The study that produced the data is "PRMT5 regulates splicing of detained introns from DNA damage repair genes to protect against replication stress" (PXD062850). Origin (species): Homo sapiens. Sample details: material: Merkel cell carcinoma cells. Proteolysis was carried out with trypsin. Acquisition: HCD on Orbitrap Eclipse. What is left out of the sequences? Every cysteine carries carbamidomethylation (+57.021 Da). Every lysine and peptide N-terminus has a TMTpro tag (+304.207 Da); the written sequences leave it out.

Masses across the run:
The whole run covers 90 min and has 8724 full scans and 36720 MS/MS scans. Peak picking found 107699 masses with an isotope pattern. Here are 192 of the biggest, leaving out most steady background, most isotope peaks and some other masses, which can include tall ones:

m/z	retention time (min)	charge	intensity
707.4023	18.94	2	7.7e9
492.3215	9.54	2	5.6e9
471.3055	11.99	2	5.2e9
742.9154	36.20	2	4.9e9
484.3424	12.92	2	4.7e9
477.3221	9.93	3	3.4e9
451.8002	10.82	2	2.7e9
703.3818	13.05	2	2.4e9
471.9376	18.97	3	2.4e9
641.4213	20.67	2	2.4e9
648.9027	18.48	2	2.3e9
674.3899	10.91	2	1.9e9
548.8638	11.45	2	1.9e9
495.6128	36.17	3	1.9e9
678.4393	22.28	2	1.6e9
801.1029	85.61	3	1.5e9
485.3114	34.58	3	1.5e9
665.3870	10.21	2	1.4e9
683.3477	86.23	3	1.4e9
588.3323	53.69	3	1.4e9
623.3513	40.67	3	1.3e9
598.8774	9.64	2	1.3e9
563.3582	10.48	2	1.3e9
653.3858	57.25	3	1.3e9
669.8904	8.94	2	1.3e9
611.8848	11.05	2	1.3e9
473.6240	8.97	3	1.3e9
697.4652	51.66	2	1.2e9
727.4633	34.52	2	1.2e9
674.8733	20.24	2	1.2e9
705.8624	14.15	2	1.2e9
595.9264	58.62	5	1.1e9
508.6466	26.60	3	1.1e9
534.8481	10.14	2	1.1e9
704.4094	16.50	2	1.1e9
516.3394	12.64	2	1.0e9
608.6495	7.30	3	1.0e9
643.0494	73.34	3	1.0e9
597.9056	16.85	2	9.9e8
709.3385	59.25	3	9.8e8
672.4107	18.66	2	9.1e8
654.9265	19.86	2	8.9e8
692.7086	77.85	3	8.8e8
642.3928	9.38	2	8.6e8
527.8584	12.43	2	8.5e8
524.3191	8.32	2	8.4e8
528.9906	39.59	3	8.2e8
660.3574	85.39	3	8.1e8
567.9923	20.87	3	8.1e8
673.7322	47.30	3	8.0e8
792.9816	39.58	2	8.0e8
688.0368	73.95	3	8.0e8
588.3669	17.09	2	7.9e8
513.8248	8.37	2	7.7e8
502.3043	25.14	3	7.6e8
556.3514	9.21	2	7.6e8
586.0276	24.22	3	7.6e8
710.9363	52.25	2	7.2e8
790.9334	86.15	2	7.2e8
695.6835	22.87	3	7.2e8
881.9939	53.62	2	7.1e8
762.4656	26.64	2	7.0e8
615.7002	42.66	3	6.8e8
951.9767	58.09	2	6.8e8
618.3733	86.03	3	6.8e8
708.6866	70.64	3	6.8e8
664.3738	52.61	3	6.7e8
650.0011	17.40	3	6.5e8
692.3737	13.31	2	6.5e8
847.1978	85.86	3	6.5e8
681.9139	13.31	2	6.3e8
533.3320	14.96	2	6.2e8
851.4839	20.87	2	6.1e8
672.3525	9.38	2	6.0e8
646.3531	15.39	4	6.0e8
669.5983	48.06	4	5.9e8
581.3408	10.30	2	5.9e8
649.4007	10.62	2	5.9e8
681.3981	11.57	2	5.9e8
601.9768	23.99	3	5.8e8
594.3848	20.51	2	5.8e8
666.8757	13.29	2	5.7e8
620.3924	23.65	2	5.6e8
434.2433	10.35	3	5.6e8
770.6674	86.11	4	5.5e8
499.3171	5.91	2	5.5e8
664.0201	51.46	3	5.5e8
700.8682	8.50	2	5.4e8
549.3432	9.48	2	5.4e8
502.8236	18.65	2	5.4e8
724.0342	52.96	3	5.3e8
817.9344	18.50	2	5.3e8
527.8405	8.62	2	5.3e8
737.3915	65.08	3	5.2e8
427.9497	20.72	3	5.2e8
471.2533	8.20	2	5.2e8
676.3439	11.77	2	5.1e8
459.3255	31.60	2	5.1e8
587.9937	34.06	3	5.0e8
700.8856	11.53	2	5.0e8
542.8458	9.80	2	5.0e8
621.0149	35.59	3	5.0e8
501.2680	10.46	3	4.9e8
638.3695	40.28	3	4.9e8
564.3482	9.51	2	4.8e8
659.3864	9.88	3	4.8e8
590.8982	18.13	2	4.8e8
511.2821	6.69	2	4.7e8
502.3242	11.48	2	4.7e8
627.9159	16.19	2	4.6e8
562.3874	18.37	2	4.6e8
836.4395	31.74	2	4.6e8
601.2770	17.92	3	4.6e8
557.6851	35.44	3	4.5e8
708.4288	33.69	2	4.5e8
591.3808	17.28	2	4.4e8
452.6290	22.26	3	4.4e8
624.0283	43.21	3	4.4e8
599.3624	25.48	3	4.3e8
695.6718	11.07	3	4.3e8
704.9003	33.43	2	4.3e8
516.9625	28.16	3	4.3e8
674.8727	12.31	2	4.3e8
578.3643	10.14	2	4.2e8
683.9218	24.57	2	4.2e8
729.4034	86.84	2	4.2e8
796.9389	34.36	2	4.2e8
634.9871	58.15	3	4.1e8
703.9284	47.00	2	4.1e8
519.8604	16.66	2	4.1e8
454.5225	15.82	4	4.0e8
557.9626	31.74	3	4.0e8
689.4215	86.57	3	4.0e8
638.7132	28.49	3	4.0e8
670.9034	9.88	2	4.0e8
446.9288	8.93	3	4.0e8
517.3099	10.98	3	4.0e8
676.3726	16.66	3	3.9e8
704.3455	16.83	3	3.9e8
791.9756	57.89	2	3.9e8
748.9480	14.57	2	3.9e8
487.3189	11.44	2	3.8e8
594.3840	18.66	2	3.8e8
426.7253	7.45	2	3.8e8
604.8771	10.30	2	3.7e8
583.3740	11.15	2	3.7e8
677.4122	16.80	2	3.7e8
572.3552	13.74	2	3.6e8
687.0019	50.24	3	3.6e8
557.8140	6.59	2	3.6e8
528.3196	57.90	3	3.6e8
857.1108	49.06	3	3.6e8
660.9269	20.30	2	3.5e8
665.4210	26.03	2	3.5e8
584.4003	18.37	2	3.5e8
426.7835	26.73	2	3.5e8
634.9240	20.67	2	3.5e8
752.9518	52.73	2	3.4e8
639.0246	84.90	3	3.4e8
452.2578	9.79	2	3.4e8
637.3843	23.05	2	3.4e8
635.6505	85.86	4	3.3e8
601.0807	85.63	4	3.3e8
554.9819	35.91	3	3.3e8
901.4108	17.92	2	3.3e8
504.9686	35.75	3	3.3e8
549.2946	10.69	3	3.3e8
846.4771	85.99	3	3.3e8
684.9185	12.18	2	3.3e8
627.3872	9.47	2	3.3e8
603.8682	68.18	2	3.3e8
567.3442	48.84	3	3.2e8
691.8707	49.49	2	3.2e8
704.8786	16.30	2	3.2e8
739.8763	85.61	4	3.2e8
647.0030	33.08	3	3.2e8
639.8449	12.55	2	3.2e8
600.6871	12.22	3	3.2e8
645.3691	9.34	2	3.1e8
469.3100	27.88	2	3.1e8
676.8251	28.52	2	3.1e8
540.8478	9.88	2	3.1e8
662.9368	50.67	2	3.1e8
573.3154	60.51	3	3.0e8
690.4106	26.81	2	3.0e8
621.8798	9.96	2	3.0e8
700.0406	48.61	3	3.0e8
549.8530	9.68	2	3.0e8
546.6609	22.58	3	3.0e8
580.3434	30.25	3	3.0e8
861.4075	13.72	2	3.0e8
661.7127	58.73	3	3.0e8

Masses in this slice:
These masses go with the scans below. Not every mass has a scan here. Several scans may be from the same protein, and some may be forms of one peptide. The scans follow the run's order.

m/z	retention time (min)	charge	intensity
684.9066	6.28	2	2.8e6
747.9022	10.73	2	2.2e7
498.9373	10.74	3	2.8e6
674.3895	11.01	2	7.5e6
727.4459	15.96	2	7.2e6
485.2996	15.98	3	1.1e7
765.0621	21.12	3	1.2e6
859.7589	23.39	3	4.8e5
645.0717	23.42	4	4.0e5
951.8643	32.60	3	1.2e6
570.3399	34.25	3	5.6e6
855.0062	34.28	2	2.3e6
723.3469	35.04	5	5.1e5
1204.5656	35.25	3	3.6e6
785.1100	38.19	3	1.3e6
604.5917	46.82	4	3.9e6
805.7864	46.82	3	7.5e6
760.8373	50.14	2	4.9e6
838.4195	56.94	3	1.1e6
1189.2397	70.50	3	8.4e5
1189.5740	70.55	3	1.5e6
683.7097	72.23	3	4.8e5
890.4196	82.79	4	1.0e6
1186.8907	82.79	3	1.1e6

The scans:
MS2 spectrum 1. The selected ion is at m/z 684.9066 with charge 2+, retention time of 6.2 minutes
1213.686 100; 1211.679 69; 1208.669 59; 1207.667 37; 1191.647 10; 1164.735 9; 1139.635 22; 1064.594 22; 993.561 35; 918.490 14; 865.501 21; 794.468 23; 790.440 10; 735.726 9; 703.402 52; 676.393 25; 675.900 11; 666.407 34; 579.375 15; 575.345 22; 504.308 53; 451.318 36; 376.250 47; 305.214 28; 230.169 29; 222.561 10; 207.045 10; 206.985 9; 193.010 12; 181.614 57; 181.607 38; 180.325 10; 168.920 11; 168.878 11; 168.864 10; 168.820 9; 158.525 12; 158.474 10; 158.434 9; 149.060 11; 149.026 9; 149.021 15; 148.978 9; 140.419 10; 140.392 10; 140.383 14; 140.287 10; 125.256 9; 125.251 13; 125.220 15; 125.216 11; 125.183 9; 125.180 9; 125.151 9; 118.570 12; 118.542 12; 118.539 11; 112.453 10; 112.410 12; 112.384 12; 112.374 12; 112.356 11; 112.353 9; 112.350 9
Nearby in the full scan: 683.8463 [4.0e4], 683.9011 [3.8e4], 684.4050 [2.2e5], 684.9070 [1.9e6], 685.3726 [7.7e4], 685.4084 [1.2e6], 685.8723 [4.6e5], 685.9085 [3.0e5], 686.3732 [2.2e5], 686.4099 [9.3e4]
Matched peaks:
305.214: whole tag
376.250: b1
451.318: y1
504.308: b2
575.345: b3
579.375: y2
666.407: y3
675.900: prec-H2O^2
676.393: prec-NH3^2
703.402: b4
790.440: b5
794.468: y4
865.501: y5
918.490: b6
993.561: y6
Ranking:
#1 AQAQSQK (almost certain)

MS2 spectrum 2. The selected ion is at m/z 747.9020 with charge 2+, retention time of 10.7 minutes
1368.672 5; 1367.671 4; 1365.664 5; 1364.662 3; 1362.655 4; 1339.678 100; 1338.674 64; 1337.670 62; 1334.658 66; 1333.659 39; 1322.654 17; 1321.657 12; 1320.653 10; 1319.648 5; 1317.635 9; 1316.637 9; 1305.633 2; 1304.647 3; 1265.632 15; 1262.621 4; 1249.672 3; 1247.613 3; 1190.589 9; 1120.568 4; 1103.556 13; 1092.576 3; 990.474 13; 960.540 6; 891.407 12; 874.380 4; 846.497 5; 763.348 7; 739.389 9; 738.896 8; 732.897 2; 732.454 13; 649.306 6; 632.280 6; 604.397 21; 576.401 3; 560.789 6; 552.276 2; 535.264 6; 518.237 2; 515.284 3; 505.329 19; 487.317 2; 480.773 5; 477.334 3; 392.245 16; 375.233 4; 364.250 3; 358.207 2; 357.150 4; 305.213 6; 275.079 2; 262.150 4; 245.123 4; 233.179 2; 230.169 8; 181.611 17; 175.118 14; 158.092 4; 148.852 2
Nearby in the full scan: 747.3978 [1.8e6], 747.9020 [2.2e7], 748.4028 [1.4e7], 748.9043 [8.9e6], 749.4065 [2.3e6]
Matched peaks:
158.092: y1-NH3
175.118: y1
245.123: y2-NH3
262.150: y2
305.213: whole tag
357.150: internal QNN
358.207: y3-NH3
364.250: a1
375.233: y3
392.245: b1
477.334: a2
487.317: b2-H2O
505.329: b2
518.237: y4-NH3
535.264: y4
576.401: a3
604.397: b3
632.280: y5-NH3
649.306: y5
732.454: b4
738.896: prec-H2O^2
739.389: prec-NH3^2
763.348: y6
846.497: b5
874.380: y7-NH3
891.407: y7
960.540: b6
990.474: y8
1092.576: a7
1103.556: y9
1120.568: b7
Ranking:
#1 SLVQNNCLSR (almost certain)

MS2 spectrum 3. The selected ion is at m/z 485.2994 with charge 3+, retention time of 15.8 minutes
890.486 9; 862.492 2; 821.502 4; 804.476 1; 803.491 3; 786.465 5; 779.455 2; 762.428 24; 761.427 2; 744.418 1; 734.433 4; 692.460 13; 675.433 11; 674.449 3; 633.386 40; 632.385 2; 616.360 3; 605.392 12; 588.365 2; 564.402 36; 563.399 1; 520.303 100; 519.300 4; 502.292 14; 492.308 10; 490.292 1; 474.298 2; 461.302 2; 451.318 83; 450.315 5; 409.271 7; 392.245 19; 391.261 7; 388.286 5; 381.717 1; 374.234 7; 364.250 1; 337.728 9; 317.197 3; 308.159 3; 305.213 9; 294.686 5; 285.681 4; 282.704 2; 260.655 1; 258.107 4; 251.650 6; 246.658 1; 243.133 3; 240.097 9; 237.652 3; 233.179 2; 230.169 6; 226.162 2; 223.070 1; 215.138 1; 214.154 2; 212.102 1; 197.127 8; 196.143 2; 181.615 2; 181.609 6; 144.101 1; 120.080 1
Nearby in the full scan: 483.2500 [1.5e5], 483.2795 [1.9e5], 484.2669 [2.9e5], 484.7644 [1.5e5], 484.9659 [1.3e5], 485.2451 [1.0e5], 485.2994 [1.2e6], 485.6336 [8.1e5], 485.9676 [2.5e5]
Matched peaks:
215.138: internal IE-CO
226.162: y1^2
240.097: internal EQ-H2O
243.133: internal IE
258.107: internal EQ
282.704: y2^2
305.213: whole tag
364.250: a1
392.245: b1
451.318: y1
492.308: a2
502.292: b2-H2O
520.303: b2
564.402: y2
605.392: a3
616.360: b3-NH3
633.386: b3
674.449: y3-H2O
675.433: y3-NH3
692.460: y3
734.433: a4
744.418: b4-H2O
762.428: b4
803.491: y4-H2O
804.476: y4-NH3
821.502: y4
862.492: a5
890.486: b5
Ranking:
#1 SQIEQLK (almost certain)

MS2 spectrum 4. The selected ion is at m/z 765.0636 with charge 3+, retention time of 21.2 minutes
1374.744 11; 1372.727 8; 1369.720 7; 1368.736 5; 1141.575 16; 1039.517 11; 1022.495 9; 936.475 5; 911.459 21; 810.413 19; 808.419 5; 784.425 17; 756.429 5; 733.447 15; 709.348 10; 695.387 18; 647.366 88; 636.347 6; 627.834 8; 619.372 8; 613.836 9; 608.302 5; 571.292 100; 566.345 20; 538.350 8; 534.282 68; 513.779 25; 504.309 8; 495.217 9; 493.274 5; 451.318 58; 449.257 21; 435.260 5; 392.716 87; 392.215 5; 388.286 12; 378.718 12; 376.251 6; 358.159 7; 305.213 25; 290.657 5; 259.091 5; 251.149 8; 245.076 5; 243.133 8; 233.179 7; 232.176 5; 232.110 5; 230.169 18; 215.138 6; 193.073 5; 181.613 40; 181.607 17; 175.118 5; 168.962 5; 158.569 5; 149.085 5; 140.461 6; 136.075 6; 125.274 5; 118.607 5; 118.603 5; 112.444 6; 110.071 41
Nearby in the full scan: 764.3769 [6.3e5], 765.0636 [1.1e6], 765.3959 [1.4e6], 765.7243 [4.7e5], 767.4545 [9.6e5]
Matched peaks:
110.071: immonium H
215.138: internal LE-CO
243.133: internal LE
245.076: internal ED
251.149: internal LH
305.213: whole tag
358.159: internal LED
392.716: b4^2
449.257: b5^2
451.318: y1
493.274: internal LHLE
495.217: internal HLED
513.779: b6^2
534.282: b2
566.345: y2
571.292: b7^2
619.372: a3
627.834: b8^2
647.366: b3
695.387: y3
756.429: a4
784.425: b4
810.413: y4
911.459: y5
1022.495: y6-NH3
1039.517: y6
1141.575: b7
Ranking:
#1 NDLHLEDIQTDEDK (almost certain)

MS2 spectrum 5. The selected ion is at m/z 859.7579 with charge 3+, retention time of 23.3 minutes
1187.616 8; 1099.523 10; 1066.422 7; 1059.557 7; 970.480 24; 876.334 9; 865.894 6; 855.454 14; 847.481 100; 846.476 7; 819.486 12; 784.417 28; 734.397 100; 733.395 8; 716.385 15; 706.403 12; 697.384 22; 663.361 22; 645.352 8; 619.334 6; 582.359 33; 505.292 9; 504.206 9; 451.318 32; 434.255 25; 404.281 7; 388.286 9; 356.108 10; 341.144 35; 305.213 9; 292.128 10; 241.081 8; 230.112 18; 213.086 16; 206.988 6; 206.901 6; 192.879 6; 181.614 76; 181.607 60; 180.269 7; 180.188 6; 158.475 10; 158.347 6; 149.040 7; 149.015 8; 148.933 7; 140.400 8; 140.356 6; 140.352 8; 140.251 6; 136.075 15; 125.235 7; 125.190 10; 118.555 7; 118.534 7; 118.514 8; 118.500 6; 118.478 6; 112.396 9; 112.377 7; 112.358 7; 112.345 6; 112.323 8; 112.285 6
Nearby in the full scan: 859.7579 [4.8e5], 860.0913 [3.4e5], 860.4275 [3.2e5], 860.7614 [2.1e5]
Matched peaks:
136.075: immonium Y
213.086: internal PD
230.112: internal AGT
292.128: internal QY
305.213: whole tag
341.144: internal PDQ
434.255: b1
451.318: y1
504.206: internal PDQY
505.292: b2
582.359: y2
645.352: b4-H2O
663.361: b4
697.384: y3
706.403: a5
716.385: b5-H2O
734.397: b5
784.417: y4
819.486: a6
847.481: b6
855.454: y5
865.894: y12^2
970.480: y6
1059.557: b8
1099.523: y7
1187.616: b9
Ranking:
#1 EAGTALPDQYQEDASDMK (almost certain)

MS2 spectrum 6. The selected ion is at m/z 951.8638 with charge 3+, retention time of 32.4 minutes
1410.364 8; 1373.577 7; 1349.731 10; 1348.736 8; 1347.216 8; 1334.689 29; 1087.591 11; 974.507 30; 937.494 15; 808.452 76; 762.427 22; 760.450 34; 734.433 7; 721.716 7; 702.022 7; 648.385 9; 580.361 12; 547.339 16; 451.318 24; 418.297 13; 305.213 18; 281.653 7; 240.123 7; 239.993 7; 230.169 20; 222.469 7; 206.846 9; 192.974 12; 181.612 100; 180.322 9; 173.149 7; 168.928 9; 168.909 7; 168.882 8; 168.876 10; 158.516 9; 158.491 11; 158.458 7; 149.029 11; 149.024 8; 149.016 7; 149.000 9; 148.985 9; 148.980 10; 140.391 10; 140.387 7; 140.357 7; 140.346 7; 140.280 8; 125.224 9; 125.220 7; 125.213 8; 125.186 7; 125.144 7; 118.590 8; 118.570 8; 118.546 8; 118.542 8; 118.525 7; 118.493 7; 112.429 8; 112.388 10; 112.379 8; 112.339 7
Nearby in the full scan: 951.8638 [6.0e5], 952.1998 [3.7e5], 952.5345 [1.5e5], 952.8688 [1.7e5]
Matched peaks:
305.213: whole tag
418.297: b1
451.318: y1
547.339: b2
580.361: y2
648.385: b3
734.433: a4
760.450: b8^2
762.427: b4
808.452: y4
937.494: y5
974.507: b6
1087.591: b7
1334.689: y9
Ranking:
#1 LETNPDIKPSNVEPMEK (almost certain)

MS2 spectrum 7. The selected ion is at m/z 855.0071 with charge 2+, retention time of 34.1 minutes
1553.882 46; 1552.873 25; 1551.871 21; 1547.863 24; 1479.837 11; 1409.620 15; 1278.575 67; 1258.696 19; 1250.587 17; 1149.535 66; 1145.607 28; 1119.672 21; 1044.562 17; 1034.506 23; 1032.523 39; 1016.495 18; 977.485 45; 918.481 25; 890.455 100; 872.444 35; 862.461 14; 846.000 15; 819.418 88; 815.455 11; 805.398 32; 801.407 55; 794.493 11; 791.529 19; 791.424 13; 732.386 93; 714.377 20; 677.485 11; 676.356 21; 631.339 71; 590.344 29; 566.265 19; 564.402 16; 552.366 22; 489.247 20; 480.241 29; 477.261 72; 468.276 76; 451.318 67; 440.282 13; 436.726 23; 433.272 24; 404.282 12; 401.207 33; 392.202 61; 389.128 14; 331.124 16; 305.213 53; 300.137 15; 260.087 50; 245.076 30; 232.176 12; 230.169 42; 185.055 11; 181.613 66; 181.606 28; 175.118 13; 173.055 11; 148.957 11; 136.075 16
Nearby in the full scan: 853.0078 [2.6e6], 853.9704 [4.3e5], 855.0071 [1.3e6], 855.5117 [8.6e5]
Matched peaks:
305.213: whole tag
433.272: b1
451.318: y1
564.402: y2
676.356: b3
677.485: y3
791.529: y4
805.398: b4
846.000: prec-H2O^2
918.481: b5
1032.523: b6
1145.607: b7
1258.696: b8
Ranking:
#1 QNEELNLLK (almost certain)

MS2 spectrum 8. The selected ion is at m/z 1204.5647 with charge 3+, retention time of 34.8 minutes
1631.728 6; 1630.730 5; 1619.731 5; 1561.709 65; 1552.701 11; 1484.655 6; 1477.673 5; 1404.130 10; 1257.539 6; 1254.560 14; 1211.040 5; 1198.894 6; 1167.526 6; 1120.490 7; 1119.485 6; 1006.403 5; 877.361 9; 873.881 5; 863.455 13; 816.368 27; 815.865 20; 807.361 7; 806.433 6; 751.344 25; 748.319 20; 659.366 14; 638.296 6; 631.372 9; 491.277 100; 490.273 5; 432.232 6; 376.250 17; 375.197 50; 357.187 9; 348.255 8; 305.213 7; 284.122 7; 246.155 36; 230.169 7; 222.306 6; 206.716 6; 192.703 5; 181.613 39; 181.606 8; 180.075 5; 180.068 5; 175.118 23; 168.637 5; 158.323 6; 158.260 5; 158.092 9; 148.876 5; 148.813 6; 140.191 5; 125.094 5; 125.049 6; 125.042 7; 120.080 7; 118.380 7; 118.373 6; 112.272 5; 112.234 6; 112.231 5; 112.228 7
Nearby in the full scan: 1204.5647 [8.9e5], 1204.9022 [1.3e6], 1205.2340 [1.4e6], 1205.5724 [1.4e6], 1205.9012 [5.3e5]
Matched peaks:
120.080: immonium F
158.092: y1-NH3
175.118: y1
246.155: y2
284.122: internal DPA
305.213: whole tag
348.255: a1
357.187: y3-H2O
375.197: y3
376.250: b1
491.277: b2
631.372: a4
638.296: y11^2
659.366: b4
748.319: y7
751.344: y13^2
806.433: b5
815.865: y14^2
816.368: y14^2 isotope
863.455: b6
877.361: y8
1006.403: y9
1119.485: y10
1120.490: y10 isotope
1198.894: prec-NH3^3
1484.655: y13-NH3
1552.701: y30-NH3^2
1630.730: y14
1631.728: y14 isotope
Ranking:
#1 ADPAFGLESSGIAGTTSDEPERIEESGNDEAR (almost certain)

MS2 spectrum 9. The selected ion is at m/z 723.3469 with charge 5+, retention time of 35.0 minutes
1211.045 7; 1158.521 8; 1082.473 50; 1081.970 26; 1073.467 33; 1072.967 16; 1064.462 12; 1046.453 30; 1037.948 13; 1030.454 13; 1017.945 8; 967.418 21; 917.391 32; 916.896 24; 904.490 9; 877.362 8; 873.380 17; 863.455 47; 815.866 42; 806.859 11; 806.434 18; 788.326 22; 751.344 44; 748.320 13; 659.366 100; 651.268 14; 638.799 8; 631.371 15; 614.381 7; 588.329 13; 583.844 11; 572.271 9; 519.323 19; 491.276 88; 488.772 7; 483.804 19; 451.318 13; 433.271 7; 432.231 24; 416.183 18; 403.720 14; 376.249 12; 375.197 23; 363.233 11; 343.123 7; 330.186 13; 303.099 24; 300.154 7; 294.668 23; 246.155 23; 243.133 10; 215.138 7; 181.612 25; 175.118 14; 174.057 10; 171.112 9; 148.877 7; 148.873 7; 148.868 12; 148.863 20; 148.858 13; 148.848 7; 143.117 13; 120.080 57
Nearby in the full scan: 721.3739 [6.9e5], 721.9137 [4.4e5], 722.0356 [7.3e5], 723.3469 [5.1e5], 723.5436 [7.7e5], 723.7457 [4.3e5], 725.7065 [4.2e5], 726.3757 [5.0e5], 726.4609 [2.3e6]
Matched peaks:
120.080: immonium F
143.117: internal GL-CO
171.112: internal GL
175.118: y1
215.138: internal LE-CO
243.133: internal LE
246.155: y2
300.154: internal GLE
375.197: y3
376.249: b1
491.276: b2
588.329: b3
631.371: a4
659.366: b4
748.320: y7
751.344: y13^2
806.434: b5
806.859: y14-H2O^2
815.866: y14^2
863.455: b6
873.380: y15^2
877.362: y8
916.896: y16^2
917.391: y16^2 isotope
967.418: y17^2
1017.945: y18^2
1037.948: y19-NH3^2
1046.453: y19^2
1072.967: y20-H2O^2
1073.467: y20-NH3^2
1081.970: y20^2
1082.473: y20^2 isotope
Ranking:
#1 ADPAFGLESSGIAGTTSDEPERIEESGNDEAR with an M+1 precursor (highly likely)

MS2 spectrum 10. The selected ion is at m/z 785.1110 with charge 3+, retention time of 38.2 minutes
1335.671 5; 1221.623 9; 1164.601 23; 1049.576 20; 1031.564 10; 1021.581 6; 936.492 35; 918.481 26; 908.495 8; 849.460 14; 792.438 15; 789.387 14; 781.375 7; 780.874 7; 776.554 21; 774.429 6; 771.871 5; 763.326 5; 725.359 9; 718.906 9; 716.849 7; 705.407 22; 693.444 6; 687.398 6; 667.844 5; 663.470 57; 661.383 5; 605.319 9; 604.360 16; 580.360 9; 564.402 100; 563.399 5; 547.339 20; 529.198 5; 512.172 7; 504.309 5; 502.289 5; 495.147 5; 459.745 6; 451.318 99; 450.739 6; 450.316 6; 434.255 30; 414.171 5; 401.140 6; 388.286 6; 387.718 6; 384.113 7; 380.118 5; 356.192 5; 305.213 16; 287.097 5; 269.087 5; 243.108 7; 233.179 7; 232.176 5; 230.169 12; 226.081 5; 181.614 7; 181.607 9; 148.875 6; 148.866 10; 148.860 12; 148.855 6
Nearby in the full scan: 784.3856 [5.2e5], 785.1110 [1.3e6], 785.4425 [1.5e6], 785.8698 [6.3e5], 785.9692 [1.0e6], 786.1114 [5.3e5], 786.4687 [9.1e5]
Matched peaks:
243.108: internal NQ
287.097: internal DGN
305.213: whole tag
356.192: internal NQL
401.140: internal DGNN
414.171: internal GNNQ
434.255: b1
451.318: y1
547.339: b2
564.402: y2
604.360: b3
663.470: y3
687.398: b4-H2O
705.407: b4
774.429: b5-H2O
776.554: y4
792.438: b5
849.460: b6
908.495: a7
918.481: b7-H2O
936.492: b7
1021.581: a8
1031.564: b8-H2O
1049.576: b8
1164.601: b9
1221.623: b10
1335.671: b11
Ranking:
#1 ELGTSGSIDGNNQLVIK (almost certain)

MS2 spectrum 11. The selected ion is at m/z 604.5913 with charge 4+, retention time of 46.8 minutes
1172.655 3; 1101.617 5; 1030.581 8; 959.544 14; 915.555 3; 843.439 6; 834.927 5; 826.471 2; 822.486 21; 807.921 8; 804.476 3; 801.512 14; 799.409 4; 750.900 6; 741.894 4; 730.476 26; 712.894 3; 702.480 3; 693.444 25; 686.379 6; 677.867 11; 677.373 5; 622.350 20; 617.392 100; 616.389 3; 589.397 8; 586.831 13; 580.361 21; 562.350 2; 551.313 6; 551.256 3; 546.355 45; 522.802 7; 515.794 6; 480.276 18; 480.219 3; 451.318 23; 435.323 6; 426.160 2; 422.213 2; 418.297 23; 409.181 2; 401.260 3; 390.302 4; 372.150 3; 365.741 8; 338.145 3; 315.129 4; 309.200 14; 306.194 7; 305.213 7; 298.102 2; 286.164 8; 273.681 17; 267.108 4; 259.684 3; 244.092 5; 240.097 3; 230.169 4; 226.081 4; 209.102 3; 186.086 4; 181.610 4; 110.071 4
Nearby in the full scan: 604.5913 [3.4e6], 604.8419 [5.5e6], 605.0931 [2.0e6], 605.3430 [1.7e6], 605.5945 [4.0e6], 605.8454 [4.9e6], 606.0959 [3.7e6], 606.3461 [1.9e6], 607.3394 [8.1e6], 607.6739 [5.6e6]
Matched peaks:
110.071: immonium H
186.086: internal AN
209.102: internal AH
226.081: internal NE-H2O
244.092: internal NE
267.108: internal HE
305.213: whole tag
315.129: internal ANE
338.145: internal AHE
372.150: internal NEQ
390.302: a1
409.181: internal AAHE
418.297: b1
451.318: y1
480.276: y5^2
515.794: y6^2
546.355: b2
551.313: y7^2
562.350: y2-H2O
580.361: y2
586.831: y8^2
589.397: a3
617.392: b3
622.350: y9^2
677.373: y10-H2O^2
677.867: y10-NH3^2
686.379: y10^2
693.444: y3
702.480: a4
730.476: b4
741.894: y11-H2O^2
750.900: y11^2
799.409: y12-NH3^2
801.512: b5
804.476: y4-H2O
807.921: y12^2
822.486: y4
834.927: y13-NH3^2
843.439: y13^2
915.555: b6
959.544: y5
1030.581: y6
1101.617: y7
1172.655: b8
Ranking:
#1 LQALANEQAAAAHELEK (almost certain)

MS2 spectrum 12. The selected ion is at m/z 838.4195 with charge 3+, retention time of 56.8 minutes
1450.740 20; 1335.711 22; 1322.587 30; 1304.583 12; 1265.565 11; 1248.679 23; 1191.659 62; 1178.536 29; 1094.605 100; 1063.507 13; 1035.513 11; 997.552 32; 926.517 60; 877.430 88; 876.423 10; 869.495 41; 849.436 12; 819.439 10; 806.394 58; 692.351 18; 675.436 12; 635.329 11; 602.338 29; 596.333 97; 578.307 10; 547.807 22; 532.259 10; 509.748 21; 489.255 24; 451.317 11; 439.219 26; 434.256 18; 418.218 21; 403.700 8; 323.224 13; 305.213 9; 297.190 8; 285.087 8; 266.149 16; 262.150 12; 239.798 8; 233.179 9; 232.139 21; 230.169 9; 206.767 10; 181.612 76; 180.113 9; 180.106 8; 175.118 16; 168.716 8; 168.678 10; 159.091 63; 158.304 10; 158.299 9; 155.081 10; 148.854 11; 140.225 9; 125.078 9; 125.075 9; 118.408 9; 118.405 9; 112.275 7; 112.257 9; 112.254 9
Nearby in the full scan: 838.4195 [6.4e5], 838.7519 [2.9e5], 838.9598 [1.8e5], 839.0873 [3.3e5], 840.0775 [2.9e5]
Matched peaks:
155.081: internal GP
159.091: immonium W
175.118: y1
232.139: y2
266.149: internal PPA
305.213: whole tag
418.218: y3
434.256: b1
489.255: y4
547.807: y11^2
578.307: b3
596.333: y12^2
602.338: y5
635.329: b4
692.351: b5
806.394: b6
849.436: a7
869.495: y8
877.430: b7
926.517: y9
997.552: y10
1035.513: a8
1063.507: b8
1094.605: y11
1178.536: b9
1191.659: y12
1248.679: y13
1265.565: b10
1304.583: b11-H2O
1322.587: b11
1335.711: y14
1450.740: y15
Ranking:
#1 EGSGGNAWDSGPPAGPGILAWGR (almost certain)

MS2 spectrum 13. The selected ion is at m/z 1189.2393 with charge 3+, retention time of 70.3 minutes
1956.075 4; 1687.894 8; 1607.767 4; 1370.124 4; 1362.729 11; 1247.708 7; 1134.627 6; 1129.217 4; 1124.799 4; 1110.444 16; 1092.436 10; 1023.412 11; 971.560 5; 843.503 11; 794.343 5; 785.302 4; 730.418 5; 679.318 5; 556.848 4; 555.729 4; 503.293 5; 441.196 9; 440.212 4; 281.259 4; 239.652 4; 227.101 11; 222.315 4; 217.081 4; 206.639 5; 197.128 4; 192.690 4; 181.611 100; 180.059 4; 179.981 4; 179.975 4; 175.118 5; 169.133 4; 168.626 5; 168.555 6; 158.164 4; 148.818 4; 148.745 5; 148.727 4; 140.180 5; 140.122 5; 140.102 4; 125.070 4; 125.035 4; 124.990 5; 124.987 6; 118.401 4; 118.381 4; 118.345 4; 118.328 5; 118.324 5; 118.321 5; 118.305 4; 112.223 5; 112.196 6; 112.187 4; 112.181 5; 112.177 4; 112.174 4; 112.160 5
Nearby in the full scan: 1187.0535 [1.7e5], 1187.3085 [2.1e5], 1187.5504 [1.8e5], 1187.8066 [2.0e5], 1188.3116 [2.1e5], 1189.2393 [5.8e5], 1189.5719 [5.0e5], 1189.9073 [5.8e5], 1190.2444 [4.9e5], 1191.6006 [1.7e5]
Matched peaks:
175.118: y1
440.212: internal PVQD
441.196: internal PEVD
503.293: y4
679.318: b4
730.418: y6
794.343: b5
843.503: y7
971.560: y8
1023.412: b8
1092.436: b9-H2O
1110.444: b9
1134.627: y9
1247.708: y10
1362.729: y11
1687.894: y14
Ranking:
#1 GSDDDGGDSPVQDIDTPEVDLYQLQVNTLR (highly likely)

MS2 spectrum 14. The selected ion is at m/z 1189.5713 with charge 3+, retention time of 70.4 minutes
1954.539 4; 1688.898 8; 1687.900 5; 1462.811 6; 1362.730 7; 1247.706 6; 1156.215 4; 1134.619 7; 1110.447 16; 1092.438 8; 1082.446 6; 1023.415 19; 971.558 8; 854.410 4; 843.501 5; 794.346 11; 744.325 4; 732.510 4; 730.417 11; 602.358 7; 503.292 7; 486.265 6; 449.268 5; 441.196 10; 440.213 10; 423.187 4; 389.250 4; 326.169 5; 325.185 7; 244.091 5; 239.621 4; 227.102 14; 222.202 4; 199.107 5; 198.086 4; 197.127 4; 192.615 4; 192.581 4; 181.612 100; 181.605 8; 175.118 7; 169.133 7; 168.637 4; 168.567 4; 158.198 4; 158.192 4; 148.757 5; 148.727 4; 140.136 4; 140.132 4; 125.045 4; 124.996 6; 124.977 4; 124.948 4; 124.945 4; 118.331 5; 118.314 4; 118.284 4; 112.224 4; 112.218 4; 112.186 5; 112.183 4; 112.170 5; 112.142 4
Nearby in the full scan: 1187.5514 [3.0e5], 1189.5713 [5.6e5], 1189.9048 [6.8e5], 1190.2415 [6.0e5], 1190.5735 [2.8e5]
Matched peaks:
175.118: y1
325.185: internal PVQ
326.169: internal PEV
389.250: y3
440.213: internal PVQD
441.196: internal PEVD
449.268: b2
486.265: y4-NH3
503.292: y4
602.358: y5
730.417: y6
794.346: b5
843.501: y7
971.558: y8
1023.415: b8
1082.446: a9
1092.438: b9-H2O
1110.447: b9
1134.619: y9
1247.706: y10
1362.730: y11
1687.900: y14
1688.898: y14 isotope
Ranking:
#1 GSDDDGGDSPVQDIDTPEVDLYQLQVNTLR with an M+1 precursor (almost certain)

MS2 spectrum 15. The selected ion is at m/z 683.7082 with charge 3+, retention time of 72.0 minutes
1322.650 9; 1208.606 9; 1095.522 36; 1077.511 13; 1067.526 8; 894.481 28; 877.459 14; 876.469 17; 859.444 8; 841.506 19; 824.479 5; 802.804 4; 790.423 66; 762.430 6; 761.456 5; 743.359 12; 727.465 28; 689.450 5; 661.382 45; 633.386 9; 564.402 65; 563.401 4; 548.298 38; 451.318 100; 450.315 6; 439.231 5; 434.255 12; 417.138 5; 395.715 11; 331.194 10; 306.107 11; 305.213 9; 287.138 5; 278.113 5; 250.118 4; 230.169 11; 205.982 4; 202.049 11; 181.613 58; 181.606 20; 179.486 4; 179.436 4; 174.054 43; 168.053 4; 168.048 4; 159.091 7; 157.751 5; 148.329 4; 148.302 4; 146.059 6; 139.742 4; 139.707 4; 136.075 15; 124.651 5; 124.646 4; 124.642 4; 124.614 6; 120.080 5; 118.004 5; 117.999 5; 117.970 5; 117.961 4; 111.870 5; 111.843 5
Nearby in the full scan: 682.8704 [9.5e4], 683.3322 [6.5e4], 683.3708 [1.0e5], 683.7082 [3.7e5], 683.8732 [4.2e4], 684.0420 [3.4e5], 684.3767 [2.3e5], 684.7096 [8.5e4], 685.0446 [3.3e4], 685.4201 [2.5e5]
Matched peaks:
136.075: immonium Y
159.091: immonium W
250.118: internal NY-CO
278.113: internal NY
305.213: whole tag
306.107: internal SW[+31.9898]
434.255: b1
451.318: y1
548.298: b2
564.402: y2
633.386: a3
661.382: b3
727.465: y3
762.430: a4
790.423: b4
824.479: y4-NH3
841.506: y4
859.444: b5-H2O
877.459: b5
1067.526: a6
1077.511: b6-H2O
1095.522: b6
1208.606: b7
1322.650: b8
Ranking:
#1 ENLESW[+31.9898]LNYLK (highly likely)

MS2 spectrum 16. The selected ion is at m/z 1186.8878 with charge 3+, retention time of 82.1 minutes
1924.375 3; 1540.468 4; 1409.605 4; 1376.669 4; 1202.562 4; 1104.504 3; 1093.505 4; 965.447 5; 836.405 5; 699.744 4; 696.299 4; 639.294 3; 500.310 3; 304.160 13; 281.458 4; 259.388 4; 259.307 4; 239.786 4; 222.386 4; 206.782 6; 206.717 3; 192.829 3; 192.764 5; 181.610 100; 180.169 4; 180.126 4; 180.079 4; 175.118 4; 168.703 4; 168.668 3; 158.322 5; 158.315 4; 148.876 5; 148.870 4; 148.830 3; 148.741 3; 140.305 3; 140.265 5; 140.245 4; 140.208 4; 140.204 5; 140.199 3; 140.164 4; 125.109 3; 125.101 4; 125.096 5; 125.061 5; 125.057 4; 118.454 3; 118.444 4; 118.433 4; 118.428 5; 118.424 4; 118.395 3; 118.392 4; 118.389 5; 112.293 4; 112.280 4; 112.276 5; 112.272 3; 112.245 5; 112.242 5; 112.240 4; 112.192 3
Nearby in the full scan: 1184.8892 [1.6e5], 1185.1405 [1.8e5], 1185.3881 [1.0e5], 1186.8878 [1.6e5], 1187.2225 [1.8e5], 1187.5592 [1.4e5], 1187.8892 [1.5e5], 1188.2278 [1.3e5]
Matched peaks:
175.118: y1
304.160: y2
836.405: b5
965.447: b6
1093.505: b7
1202.562: y10
1409.605: b10
Ranking:
#1 ESSNNEQDNSLLEQYLTSVQQLEDADER (highly likely)

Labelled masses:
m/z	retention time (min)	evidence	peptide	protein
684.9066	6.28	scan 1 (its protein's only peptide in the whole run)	AQAQSQK	RPL34 (rests on one peptide)
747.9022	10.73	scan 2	SLVQNNCLSR	SMARCC2
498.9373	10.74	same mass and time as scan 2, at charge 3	SLVQNNCLSR	SMARCC2
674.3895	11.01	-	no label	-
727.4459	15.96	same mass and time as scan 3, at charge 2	SQIEQLK	KTN1
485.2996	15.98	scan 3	SQIEQLK	KTN1
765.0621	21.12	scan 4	NDLHLEDIQTDEDK	CEP97
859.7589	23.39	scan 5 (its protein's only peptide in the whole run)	EAGTALPDQYQEDASDMK	SIKE1 (rests on one peptide)
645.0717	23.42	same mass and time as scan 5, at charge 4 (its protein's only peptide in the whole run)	EAGTALPDQYQEDASDMK	SIKE1 (rests on one peptide)
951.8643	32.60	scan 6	LETNPDIKPSNVEPMEK	GNL3
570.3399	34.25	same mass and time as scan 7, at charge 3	QNEELNLLK	KTN1
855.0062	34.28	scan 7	QNEELNLLK	KTN1
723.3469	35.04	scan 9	ADPAFGLESSGIAGTTSDEPERIEESGNDEAR with an M+1 precursor	SMARCC2
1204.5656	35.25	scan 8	ADPAFGLESSGIAGTTSDEPERIEESGNDEAR	SMARCC2
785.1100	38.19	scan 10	ELGTSGSIDGNNQLVIK	EIF2S2
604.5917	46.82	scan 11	LQALANEQAAAAHELEK	KTN1
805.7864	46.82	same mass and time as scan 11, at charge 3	LQALANEQAAAAHELEK	KTN1
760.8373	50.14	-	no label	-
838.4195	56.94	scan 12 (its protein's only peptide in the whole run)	EGSGGNAWDSGPPAGPGILAWGR	TNRC6C (rests on one peptide)
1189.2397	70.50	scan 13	GSDDDGGDSPVQDIDTPEVDLYQLQVNTLR	SAP30
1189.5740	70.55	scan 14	GSDDDGGDSPVQDIDTPEVDLYQLQVNTLR with an M+1 precursor	SAP30
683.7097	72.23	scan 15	ENLESW[+31.9898]LNYLK	GNL3
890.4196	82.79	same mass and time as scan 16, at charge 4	ESSNNEQDNSLLEQYLTSVQQLEDADER	CEP97
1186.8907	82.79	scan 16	ESSNNEQDNSLLEQYLTSVQQLEDADER	CEP97

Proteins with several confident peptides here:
- Scans 2, 8 and 9: 2 peptides of SWI/SNF complex subunit SMARCC2 (SMARCC2, Q8TAQ2). These scans cover residues 130-139 and 729-760 of its 1214 residues.
- Scans 3, 7 and 11: 3 peptides of Kinectin (KTN1, Q86UP2). These scans cover residues 654-670, 975-981 and 1251-1259 of its 1357 residues.
- Scans 4 and 16: 2 peptides of Centrosomal protein of 97 kDa (CEP97, Q8IW35). These scans cover residues 380-393 and 761-788 of its 865 residues.
- Scans 6 and 15: 2 peptides of Guanine nucleotide-binding protein-like 3 (GNL3, Q9BVP2). These scans cover residues 92-108 and 186-196 of its 549 residues.